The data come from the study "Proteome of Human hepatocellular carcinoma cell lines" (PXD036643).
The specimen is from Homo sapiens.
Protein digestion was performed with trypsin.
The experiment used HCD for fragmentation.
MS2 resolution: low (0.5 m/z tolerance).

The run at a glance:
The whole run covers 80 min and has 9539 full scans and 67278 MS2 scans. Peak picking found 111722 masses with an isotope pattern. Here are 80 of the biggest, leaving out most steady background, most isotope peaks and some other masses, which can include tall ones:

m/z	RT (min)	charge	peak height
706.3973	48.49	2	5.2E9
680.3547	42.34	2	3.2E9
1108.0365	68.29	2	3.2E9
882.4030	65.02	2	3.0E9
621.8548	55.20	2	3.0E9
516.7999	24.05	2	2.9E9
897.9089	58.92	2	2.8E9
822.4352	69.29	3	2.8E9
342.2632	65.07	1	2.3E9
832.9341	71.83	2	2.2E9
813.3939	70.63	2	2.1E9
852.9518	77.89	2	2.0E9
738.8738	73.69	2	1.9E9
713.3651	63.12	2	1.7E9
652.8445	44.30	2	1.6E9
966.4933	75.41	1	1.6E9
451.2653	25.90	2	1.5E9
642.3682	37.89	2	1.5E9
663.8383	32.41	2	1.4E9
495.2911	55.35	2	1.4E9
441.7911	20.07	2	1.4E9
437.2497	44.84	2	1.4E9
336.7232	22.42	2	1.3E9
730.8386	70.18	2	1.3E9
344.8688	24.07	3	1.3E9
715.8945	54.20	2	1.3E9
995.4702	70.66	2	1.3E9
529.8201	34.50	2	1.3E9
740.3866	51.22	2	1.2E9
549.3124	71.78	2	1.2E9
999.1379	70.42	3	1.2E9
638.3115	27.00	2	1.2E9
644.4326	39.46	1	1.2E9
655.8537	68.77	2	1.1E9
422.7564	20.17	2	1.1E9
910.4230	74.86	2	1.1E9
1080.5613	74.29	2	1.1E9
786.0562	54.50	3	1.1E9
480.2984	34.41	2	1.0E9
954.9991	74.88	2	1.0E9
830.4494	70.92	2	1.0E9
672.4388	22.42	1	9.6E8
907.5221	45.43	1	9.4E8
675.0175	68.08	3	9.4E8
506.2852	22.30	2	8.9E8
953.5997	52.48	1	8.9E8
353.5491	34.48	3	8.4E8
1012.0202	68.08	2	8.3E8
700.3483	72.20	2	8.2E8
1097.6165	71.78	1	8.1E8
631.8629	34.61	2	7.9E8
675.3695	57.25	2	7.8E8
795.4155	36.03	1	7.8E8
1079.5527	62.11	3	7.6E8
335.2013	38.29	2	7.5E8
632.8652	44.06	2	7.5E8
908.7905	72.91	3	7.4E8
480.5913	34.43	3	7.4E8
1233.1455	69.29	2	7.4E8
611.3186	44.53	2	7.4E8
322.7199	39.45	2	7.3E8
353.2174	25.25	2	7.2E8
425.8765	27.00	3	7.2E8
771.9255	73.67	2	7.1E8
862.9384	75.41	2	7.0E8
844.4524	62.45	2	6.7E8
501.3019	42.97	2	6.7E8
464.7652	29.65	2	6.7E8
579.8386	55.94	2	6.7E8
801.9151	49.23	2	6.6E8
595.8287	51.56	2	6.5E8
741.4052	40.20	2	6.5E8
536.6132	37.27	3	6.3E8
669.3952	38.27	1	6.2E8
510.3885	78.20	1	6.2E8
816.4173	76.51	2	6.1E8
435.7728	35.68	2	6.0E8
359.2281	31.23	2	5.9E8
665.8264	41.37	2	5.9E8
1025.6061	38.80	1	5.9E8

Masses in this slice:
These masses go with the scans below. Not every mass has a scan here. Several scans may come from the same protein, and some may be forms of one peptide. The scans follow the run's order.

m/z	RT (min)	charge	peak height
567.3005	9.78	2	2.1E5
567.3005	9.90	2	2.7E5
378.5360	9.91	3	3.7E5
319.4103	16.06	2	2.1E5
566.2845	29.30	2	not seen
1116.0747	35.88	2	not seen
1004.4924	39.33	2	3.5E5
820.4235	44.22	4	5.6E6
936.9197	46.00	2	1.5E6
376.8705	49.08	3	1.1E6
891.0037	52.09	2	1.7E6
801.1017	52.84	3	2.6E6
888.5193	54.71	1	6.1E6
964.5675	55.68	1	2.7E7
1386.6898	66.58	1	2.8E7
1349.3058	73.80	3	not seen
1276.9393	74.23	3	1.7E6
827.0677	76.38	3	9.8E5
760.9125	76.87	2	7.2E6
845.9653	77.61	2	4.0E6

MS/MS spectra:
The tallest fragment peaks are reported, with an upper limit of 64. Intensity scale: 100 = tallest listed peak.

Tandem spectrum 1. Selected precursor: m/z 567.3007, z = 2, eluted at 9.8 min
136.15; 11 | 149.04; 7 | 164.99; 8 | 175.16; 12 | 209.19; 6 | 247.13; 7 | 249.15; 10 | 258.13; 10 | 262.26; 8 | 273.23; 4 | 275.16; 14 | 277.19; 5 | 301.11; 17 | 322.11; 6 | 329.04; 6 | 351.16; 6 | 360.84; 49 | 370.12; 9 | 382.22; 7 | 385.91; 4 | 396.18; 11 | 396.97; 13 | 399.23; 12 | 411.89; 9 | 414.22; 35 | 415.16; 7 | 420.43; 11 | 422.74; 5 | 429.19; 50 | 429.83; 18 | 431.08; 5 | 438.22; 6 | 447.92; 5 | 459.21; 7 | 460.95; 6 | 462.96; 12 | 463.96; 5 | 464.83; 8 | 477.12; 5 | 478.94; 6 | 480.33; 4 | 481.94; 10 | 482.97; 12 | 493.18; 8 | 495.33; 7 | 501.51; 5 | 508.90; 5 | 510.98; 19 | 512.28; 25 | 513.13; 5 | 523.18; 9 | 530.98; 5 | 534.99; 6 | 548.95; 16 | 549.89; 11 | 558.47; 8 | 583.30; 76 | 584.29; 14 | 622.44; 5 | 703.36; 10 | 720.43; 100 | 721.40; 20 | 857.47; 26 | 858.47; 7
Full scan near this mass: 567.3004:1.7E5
Interpreted peaks:
136.15	Imm-Y
175.16	y1
249.15	a2
262.26	y2
277.19	b2
360.84	y6(2+)
382.22	y3-NH3
396.18	b3-H2O
399.23	y3
414.22	b3
415.16	b3 isotope
420.43	y7-H2O(2+)
429.19	y7(2+)
495.33	y4-NH3
510.98	y8(2+)
512.28	y4
513.13	y4 isotope
583.30	y5
584.29	y5 isotope
622.44	b5
703.36	y6-NH3
720.43	y6
721.40	y6 isotope
857.47	y7
858.47	y7 isotope
Suggested sequence: IYHHALHSR
Match probability: 99%

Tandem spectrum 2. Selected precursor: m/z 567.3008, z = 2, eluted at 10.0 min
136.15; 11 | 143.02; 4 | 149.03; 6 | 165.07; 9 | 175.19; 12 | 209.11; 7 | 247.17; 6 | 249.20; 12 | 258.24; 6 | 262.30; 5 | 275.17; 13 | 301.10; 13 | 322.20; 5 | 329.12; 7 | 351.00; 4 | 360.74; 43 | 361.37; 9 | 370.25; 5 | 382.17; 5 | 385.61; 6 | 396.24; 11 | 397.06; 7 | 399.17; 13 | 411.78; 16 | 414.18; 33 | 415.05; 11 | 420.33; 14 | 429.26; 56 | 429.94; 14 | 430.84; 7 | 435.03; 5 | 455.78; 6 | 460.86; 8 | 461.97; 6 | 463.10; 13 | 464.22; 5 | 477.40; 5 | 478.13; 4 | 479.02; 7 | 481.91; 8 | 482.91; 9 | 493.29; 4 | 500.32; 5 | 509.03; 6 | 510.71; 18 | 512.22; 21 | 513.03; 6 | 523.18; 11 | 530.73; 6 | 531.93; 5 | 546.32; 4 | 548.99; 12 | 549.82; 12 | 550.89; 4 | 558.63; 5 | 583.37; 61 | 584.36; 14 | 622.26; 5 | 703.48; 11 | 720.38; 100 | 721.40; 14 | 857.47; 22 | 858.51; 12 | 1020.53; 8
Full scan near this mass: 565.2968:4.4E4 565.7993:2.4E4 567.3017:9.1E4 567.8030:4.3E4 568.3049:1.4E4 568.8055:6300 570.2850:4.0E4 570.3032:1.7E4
The same precursor as scan 1 and at about the same time. Recurring here: that scan's y3, y4, y5, y6, y6(2+), y7, y7(2+) and y8(2+).
Interpreted peaks:
136.15	Imm-Y
175.19	y1
249.20	a2
360.74	y6(2+)
382.17	y3-NH3
396.24	b3-H2O
399.17	y3
414.18	b3
415.05	b3 isotope
420.33	y7-H2O(2+)
429.26	y7(2+)
510.71	y8(2+)
512.22	y4
513.03	y4 isotope
583.37	y5
584.36	y5 isotope
622.26	b5
720.38	y6
721.40	y6 isotope
857.47	y7
858.51	y7 isotope
1020.53	y8
Suggested sequence: IYHHALHSR
Match probability: 99%

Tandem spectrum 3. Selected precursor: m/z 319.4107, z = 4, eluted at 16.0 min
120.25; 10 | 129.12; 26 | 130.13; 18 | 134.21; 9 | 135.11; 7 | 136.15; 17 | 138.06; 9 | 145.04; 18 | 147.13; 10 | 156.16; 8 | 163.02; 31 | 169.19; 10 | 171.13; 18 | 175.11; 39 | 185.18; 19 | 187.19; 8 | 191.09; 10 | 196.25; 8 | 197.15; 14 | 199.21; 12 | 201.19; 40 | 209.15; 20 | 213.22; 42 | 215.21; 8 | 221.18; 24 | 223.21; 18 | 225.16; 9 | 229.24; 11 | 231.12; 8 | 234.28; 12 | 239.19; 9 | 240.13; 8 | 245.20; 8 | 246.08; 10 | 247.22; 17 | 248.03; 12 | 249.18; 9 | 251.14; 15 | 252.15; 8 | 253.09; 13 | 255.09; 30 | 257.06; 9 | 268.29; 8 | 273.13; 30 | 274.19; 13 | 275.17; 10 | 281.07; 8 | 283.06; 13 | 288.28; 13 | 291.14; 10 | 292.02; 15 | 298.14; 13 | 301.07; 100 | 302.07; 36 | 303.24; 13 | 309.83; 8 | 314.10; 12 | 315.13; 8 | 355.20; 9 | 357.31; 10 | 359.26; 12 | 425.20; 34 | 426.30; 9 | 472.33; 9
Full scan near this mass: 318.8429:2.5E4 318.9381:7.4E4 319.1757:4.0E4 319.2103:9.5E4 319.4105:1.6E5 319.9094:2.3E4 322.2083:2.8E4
Interpreted peaks: no assignments
Suggested sequence: no confident match

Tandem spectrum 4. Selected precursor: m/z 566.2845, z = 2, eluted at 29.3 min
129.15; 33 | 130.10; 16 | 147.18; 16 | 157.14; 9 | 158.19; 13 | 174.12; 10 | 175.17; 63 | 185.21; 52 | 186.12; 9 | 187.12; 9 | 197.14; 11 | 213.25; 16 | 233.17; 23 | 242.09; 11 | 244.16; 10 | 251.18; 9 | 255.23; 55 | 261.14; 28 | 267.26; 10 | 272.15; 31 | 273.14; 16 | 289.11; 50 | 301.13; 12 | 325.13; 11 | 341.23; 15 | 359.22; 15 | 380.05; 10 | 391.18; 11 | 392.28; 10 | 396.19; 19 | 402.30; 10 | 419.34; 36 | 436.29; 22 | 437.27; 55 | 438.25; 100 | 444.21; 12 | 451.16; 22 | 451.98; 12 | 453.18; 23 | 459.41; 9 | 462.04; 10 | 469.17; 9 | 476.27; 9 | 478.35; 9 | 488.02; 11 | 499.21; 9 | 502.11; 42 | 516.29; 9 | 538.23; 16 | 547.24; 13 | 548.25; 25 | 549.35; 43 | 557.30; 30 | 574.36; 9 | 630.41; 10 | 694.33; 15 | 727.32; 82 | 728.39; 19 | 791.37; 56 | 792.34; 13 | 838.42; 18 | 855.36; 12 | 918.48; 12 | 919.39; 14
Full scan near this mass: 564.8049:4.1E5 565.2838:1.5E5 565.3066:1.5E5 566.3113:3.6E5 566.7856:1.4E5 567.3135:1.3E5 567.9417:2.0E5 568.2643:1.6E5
Interpreted peaks:
157.14	y1-H2O
158.19	y1-NH3
175.17	y1
185.21	a2
213.25	b2
272.15	y2
341.23	b3
359.22	y3
396.19	y7(2+)
438.25	b4
547.24	y5
557.30	precursor-H2O(2+)
694.33	y6
791.37	y7
792.34	y7 isotope
919.39	y8
Suggested sequence: VIQPM[Oxidation]GMSPR
Match probability: 95%
Alternative assignments: VIQPMGM[Oxidation]SPR, 5%

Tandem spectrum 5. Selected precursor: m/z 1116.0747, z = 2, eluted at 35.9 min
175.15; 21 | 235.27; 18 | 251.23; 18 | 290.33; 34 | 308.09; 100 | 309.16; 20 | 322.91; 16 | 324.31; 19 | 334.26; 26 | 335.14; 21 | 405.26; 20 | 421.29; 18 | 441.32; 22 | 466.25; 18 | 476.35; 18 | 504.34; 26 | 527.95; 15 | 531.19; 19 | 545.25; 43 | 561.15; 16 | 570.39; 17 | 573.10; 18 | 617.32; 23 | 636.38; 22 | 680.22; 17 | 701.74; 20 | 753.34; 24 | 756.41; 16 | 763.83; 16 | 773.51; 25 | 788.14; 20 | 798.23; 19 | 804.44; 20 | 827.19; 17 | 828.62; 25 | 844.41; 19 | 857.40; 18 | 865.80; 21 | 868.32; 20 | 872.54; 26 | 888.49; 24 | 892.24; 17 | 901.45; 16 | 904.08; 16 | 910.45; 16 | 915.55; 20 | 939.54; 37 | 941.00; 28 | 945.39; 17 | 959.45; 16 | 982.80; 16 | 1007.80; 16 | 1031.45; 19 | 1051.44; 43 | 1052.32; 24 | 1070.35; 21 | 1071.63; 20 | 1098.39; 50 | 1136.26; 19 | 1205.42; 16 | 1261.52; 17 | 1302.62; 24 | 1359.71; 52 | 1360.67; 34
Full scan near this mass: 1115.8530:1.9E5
Interpreted peaks:
175.15	y1
290.33	b3-H2O
308.09	b3
421.29	b4
466.25	y3
636.38	y5
756.41	y6-NH3
773.51	y6
844.41	a8
872.54	y7 or b8
901.45	a9
1302.62	y11
1359.71	y12
1360.67	y12 isotope
Suggested sequence: AVHLQGHEGPVYAVHAVYQR
Match probability: 99%

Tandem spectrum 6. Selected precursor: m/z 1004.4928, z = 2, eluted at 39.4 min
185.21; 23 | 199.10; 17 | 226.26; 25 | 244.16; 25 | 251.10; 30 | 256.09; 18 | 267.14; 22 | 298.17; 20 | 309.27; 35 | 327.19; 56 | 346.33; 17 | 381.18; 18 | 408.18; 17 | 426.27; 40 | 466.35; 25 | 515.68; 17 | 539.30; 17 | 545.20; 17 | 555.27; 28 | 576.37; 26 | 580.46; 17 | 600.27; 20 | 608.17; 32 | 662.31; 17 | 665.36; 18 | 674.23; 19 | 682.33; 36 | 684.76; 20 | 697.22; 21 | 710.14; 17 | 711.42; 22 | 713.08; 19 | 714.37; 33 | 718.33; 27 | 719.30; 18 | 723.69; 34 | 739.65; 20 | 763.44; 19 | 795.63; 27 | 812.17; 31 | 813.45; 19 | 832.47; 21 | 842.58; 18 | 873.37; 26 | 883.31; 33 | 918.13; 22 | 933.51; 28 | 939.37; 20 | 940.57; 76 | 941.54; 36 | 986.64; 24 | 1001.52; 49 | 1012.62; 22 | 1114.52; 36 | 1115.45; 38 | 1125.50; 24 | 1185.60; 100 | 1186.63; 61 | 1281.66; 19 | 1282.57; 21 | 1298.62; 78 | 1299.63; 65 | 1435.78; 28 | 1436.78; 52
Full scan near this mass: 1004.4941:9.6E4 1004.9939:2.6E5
Interpreted peaks:
226.26	b3-H2O
244.16	b3
327.19	b4-H2O
426.27	b5-H2O
555.27	b6-H2O
576.37	y4
718.33	y11(2+)
832.47	y13(2+)
873.37	y6
883.31	y14(2+)
933.51	y15(2+)
1001.52	y7
1114.52	y8
1185.60	y9
1186.63	y9 isotope
1281.66	y10-NH3
1298.62	y10
1299.63	y10 isotope
1435.78	y11
Suggested sequence: AATTVEHLAIQC[Carbamidomethyl]HWSQR
Match probability: 99%

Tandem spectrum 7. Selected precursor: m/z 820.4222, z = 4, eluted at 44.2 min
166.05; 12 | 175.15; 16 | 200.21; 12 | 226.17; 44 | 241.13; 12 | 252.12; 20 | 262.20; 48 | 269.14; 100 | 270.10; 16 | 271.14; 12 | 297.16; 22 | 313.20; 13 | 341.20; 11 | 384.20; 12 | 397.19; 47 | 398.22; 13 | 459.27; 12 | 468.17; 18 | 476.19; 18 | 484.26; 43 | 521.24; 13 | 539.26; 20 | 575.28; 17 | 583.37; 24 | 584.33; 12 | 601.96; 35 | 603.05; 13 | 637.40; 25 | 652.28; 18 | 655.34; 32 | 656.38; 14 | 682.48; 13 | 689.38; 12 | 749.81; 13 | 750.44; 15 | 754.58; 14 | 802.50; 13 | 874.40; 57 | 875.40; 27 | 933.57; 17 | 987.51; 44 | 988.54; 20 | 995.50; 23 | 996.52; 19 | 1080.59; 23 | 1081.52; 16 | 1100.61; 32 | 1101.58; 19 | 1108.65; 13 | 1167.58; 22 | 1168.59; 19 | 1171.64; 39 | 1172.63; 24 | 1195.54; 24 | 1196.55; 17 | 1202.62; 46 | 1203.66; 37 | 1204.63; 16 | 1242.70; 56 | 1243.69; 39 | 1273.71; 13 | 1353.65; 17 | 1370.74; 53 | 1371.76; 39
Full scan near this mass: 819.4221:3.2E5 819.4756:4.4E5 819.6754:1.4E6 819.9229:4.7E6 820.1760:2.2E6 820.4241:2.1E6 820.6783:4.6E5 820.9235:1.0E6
Interpreted peaks: no assignments
Suggested sequence: no peptide assigned

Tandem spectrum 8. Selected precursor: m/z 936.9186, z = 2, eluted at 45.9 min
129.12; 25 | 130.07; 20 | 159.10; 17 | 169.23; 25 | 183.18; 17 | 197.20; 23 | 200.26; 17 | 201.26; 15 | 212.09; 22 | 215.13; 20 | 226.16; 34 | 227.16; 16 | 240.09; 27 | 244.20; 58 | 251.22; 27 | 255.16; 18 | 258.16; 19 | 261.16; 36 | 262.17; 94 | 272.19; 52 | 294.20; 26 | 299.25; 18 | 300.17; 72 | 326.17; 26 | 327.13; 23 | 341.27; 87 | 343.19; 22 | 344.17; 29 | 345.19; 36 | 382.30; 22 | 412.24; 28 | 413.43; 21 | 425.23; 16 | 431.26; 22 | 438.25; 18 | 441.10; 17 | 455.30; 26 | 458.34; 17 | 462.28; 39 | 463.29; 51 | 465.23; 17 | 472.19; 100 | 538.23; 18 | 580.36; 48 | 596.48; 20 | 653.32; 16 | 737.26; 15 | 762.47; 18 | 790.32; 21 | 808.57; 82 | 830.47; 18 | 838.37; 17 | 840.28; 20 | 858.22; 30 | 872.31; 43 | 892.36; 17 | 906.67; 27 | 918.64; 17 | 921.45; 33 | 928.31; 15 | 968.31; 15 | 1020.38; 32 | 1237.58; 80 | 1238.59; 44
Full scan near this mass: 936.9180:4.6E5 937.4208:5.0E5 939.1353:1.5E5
Interpreted peaks:
129.12	y1-H2O
261.16	y2
272.19	a2
300.17	b2
431.26	b3
455.30	y4-NH3
472.19	y4
653.32	a5
968.31	b8
1020.38	y9
Suggested sequence: WLMLHTADSAC[Carbamidomethyl]DPNNK
Match probability: 60%
Alternative assignments: ITENIGC[Carbamidomethyl]VM[Oxidation]TGMTADSR picked at isotope +1, 30%

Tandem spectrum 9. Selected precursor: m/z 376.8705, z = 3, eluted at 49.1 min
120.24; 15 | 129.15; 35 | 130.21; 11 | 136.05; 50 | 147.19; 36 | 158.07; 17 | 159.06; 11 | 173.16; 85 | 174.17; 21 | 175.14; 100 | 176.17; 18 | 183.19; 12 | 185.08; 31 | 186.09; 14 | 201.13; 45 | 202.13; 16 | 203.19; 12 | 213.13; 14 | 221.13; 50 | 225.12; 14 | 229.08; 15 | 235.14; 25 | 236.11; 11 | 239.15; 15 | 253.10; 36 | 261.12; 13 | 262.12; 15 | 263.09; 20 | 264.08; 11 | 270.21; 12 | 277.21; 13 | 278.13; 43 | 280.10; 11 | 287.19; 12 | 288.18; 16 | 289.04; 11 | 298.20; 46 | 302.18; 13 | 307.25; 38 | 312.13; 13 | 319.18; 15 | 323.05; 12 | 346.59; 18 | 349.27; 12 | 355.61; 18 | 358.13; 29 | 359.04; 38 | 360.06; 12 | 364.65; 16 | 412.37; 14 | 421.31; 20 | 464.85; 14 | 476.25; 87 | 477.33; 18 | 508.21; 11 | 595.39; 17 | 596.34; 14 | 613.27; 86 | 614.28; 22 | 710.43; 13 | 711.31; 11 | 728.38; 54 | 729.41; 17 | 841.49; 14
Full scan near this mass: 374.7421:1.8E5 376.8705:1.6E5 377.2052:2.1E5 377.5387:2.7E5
Interpreted peaks:
136.05	Imm-Y
158.07	y1-NH3
175.14	y1
261.12	b2-NH3
278.13	b2
288.18	y2-H2O
355.61	b5(2+)
412.37	b6(2+)
710.43	b5
Suggested sequence: NYYRILMR
Match probability: 50%

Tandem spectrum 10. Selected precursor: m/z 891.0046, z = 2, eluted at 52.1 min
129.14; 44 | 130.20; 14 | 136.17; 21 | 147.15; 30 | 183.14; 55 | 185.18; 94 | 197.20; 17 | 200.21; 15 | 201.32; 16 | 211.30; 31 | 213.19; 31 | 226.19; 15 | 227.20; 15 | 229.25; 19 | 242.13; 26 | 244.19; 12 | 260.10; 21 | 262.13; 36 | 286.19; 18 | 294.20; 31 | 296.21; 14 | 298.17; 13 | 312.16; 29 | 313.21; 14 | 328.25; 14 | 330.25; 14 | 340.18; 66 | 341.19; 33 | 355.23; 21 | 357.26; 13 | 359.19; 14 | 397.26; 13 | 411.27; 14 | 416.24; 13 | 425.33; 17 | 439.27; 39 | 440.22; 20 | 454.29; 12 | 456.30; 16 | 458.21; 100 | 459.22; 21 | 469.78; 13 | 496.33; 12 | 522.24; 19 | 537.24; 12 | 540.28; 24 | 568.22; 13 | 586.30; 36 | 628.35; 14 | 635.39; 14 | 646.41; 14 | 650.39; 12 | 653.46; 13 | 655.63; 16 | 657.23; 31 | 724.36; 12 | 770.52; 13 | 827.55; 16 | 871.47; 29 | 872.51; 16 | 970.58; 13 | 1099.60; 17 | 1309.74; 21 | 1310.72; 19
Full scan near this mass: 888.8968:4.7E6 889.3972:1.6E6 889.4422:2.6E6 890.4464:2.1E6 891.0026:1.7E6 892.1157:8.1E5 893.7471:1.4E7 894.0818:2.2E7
Interpreted peaks:
129.14	y1-H2O
147.15	y1
185.18	a2
213.19	b2
262.13	y2
328.25	b3
357.26	a4
454.29	b5-H2O
458.21	y4
459.22	y4 isotope
586.30	y5
655.63	y12(2+)
657.23	y6
770.52	y7
871.47	y8
872.51	y8 isotope
970.58	y9
1099.60	y10
1309.74	y12
1310.72	y12 isotope
Suggested sequence: VLDGSPIEVTLAKPVDK
Match probability: 99%

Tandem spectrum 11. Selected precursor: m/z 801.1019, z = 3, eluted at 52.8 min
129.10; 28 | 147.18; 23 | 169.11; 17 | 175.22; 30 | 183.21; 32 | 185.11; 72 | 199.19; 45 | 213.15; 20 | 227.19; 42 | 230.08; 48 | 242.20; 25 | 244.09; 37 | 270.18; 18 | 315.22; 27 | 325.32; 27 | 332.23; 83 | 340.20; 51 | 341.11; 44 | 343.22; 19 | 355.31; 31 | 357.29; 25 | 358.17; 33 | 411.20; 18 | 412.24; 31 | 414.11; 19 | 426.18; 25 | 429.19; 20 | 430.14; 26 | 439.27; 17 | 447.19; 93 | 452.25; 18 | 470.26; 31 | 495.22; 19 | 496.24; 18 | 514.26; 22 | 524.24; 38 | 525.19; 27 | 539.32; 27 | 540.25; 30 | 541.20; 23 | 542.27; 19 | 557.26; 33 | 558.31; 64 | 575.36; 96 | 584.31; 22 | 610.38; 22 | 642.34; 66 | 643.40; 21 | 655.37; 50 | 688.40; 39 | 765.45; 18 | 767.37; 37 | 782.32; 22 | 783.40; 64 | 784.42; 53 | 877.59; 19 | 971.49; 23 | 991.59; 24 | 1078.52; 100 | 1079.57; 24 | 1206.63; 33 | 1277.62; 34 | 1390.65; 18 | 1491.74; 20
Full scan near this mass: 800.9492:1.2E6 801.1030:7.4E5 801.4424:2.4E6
Relative to scan 10, this peptide measures about 620.29 Da heavier. Recurring here: scan 10's b2. Moved by the same mass: that scan's y1 to 767.37 (y6 here), y4 to 1078.52 (y9 here), y5 to 1206.63 (y10 here), y6 to 1277.62 (y11 here), y7 to 1390.65 (y12 here).
Interpreted peaks:
175.22	y1
185.11	a2
213.15	b2
524.24	y4
767.37	y6
1078.52	y9
1079.57	y9 isotope
1206.63	y10
1277.62	y11
1390.65	y12
1491.74	y13
Suggested sequence: VLDGSPIEVTLAKPVDKDSYVR
Match probability: 90%

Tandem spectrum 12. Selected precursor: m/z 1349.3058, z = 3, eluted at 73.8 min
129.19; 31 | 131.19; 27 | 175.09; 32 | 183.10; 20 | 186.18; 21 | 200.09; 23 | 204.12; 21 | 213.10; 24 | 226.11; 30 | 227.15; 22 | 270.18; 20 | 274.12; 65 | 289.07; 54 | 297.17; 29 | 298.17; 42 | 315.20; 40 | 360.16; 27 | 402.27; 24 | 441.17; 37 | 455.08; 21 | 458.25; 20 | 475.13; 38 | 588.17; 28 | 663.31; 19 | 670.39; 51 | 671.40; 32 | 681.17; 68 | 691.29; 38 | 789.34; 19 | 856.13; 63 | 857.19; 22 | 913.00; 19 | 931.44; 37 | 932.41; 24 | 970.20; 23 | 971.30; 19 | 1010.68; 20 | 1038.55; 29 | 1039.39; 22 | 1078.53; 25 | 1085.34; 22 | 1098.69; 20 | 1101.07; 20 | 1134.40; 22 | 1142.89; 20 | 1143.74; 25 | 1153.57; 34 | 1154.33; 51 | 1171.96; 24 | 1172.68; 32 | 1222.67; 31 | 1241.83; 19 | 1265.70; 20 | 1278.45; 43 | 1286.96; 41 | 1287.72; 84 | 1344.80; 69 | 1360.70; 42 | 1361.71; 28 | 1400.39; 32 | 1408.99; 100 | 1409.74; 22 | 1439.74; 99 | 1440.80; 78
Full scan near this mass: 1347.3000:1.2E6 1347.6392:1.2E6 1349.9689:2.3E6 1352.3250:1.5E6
Interpreted peaks:
175.09	y1
226.11	y3(2+)
270.18	y2-H2O
274.12	b2
402.27	b3
455.08	b4-H2O
588.17	b5
856.13	y14(2+)
931.44	y8
932.41	y8 isotope
970.20	y16(2+)
1078.53	y9
1143.74	y19(2+)
1153.57	y30(3+)
1171.96	y20(2+)
1222.67	y21(2+)
1241.83	y10
1286.96	y22(2+)
1344.80	y23(2+)
1408.99	y24(2+)
1439.74	y12
1440.80	y12 isotope
Suggested sequence: LC[Carbamidomethyl]QADPDLDSDKDETGAYLIDRDPTYFGPVLNYLR
Match probability: 99%

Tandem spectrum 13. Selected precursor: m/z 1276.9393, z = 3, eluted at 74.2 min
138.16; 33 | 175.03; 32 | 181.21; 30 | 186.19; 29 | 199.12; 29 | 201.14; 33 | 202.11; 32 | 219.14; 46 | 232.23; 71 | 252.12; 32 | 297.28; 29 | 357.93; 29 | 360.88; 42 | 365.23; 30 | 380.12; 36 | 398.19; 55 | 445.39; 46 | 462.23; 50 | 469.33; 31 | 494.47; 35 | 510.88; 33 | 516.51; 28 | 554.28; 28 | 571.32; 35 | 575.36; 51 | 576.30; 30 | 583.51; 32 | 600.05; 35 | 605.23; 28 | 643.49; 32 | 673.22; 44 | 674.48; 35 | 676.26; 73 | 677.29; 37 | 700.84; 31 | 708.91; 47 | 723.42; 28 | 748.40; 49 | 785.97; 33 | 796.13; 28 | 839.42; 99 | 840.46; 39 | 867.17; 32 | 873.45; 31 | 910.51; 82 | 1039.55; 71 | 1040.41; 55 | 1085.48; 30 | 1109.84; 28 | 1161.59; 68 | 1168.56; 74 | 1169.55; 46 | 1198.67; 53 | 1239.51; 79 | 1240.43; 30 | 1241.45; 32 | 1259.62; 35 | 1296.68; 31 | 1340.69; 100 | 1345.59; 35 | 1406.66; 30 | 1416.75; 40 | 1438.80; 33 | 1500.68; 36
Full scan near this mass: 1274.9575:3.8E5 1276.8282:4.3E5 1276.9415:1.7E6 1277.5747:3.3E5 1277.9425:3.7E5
Interpreted peaks:
175.03	y1
201.14	b2-H2O
219.14	b2
232.23	y2
445.39	b8(2+)
462.23	y4
575.36	y5
600.05	b11(2+)
676.26	y6
677.29	y6 isotope
708.91	b13(2+)
839.42	y7
840.46	y7 isotope
910.51	y8
1039.55	y9
1040.41	y9 isotope
1085.48	b10
1168.56	y10
1169.55	y10 isotope
1198.67	b11
1239.51	y11
1240.43	y11 isotope
1340.69	y12
1345.59	b12
1416.75	b13
1500.68	y13
Suggested sequence: AM[Oxidation]ASINERPVIFALSN[Deamidated]PTAQAEC[Carbamidomethyl]TAEEAYTLTEGR
Match probability: 45%
Alternative assignments: AM[Oxidation]ASINERPVIFALSNPTAQAEC[Carbamidomethyl]TAEEAYTLTEGR picked at isotope +1, 35%; AM[Oxidation]ASINERPVIFALSNPTAQ[Deamidated]AEC[Carbamidomethyl]TAEEAYTLTEGR, 10%

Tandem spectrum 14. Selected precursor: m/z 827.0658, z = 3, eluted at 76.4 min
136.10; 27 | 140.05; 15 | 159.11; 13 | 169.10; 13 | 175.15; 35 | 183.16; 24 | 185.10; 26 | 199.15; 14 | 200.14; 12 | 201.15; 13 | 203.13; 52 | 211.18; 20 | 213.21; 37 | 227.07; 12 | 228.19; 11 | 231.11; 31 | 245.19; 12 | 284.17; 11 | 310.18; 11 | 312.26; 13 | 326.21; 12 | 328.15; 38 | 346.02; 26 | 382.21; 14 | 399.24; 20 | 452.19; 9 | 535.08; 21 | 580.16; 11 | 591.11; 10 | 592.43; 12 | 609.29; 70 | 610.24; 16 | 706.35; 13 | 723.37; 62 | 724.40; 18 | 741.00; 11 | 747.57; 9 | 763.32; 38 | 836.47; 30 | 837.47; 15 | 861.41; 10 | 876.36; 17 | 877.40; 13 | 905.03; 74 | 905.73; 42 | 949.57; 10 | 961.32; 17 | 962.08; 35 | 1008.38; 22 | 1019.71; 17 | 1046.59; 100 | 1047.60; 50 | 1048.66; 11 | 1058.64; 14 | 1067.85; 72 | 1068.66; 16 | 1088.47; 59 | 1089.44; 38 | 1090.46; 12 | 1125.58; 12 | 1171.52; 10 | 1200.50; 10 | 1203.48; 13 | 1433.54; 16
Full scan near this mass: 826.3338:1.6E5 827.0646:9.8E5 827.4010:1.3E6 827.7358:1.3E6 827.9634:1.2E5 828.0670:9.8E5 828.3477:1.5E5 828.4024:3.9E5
Interpreted peaks:
136.10	Imm-Y
175.15	y1
203.13	a2
231.11	b2
312.26	y2
328.15	b3-H2O
346.02	b3
399.24	y3
580.16	b5
609.29	y5
610.24	y5 isotope
723.37	y6
724.40	y6 isotope
836.47	y7
837.47	y7 isotope
861.41	b8
949.57	y8
1008.38	b9
1046.59	y9
1047.60	y9 isotope
1058.64	y18-H2O(2+)
1067.85	y18(2+)
1171.52	b10
1433.54	b12
Suggested sequence: TEDPDLPAFYFDPLINPISHR and a sodium ion in place of a proton (+21.982 Da), position not fixed by the fragments
Match probability: 90%

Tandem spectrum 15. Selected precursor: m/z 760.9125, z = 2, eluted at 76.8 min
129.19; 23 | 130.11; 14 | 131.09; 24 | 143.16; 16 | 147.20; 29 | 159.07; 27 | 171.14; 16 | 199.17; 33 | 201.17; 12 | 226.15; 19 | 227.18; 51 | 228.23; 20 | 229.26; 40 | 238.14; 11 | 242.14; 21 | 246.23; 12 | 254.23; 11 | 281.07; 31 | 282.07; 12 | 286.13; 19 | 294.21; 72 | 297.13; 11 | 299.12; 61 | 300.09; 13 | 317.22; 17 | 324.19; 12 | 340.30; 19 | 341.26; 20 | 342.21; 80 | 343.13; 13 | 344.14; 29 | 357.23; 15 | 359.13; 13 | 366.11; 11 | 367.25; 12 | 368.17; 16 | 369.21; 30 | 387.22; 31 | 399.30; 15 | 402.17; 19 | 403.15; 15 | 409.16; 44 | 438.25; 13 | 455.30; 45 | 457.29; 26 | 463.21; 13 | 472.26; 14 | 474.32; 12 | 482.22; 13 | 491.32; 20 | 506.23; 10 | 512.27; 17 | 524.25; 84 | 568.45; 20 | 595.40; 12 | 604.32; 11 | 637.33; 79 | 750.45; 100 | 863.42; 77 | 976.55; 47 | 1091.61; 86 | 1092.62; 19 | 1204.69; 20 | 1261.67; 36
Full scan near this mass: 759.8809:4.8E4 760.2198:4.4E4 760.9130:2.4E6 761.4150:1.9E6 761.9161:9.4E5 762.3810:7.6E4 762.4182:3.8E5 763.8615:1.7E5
Interpreted peaks:
129.19	y1-H2O
131.09	a2
147.20	y1
159.07	b2
242.14	b3-H2O
294.21	y2
299.12	b4-H2O
317.22	b4
402.17	a5
409.16	y3
506.23	y4-H2O
524.25	y4
637.33	y5
750.45	y6
863.42	y7
976.55	y8
1091.61	y9
1092.62	y9 isotope
1204.69	y10
1261.67	y11
Suggested sequence: ASTGIDLLLLDDFK
Match probability: 99%

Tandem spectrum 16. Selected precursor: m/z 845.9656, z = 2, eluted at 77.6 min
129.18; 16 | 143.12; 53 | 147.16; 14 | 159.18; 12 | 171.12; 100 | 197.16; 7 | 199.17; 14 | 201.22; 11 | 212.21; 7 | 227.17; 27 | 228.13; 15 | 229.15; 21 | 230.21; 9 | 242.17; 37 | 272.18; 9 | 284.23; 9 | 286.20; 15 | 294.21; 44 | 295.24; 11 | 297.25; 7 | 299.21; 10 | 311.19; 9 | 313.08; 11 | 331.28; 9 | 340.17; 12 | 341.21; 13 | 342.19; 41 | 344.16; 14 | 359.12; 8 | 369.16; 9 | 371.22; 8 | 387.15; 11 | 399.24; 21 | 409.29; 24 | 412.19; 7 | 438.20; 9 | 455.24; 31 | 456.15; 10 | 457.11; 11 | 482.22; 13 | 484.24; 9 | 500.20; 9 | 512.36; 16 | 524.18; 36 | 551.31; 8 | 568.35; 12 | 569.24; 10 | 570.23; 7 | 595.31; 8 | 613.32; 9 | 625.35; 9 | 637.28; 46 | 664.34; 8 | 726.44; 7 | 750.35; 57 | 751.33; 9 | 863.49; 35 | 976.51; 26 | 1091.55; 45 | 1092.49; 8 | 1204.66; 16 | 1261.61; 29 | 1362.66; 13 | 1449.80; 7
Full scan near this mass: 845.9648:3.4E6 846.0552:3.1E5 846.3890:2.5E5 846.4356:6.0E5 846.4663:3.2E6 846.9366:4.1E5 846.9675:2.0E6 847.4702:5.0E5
Against scan 15, the neutral mass is about 170.11 Da heavier. The peaks in common include that scan's y4, y5, y6, y7, y8, y9, y10 and y11.
Interpreted peaks:
143.12	a2
147.16	y1
171.12	b2
242.17	b3
294.21	y2
311.19	b4-H2O
409.29	y3
412.19	b5-H2O
524.18	y4
637.28	y5
750.35	y6
751.33	y6 isotope
863.49	y7
976.51	y8
1091.55	y9
1092.49	y9 isotope
1204.66	y10
1261.61	y11
1362.66	y12
1449.80	y13
Suggested sequence: VAASTGIDLLLLDDFK
Match probability: 99%

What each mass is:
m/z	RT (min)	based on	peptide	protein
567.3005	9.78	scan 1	IYHHALHSR	EIF3CL (or a close relative)
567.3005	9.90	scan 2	IYHHALHSR	EIF3CL (or a close relative)
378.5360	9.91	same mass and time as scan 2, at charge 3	IYHHALHSR	EIF3CL (or a close relative)
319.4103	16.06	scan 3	unlabelled	-
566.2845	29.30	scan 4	VIQPM[Oxidation]GMSPR (site uncertain)	RIC8A
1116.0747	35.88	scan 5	AVHLQGHEGPVYAVHAVYQR	ELP2
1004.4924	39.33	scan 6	AATTVEHLAIQC[Carbamidomethyl]HWSQR	DDX50
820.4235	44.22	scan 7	unlabelled	-
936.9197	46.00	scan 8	WLMLHTADSAC[Carbamidomethyl]DPNNK (uncertain)	WASHC5, if the peptide is right
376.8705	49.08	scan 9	NYYRILMR (uncertain)	RANBP2, if the peptide is right
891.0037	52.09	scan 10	VLDGSPIEVTLAKPVDK	A1CF
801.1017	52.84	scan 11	VLDGSPIEVTLAKPVDKDSYVR	A1CF
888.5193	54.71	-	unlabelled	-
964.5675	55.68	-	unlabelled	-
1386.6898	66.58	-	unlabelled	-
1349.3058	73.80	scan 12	LC[Carbamidomethyl]QADPDLDSDKDETGAYLIDRDPTYFGPVLNYLR	KCTD5
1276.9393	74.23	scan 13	AM[Oxidation]ASINERPVIFALSN[Deamidated]PTAQAEC[Carbamidomethyl]TAEEAYTLTEGR (modification uncertain)	ME2
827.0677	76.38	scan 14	TEDPDLPAFYFDPLINPISHR with a sodium ion in place of a proton (+21.982 Da) (unlocalised)	PRPF8
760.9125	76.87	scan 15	ASTGIDLLLLDDFK	MCU
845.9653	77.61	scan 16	VAASTGIDLLLLDDFK	MCU

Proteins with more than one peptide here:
- Scans 10 and 11: 2 peptides of APOBEC1 complementation factor (A1CF, Q9NQ94). These scans cover residues 290-311 of its 594 residues.
- Scans 15 and 16: 2 peptides of Calcium uniporter protein, mitochondrial (MCU, Q8NE86). These scans cover residues 135-150 of its 351 residues.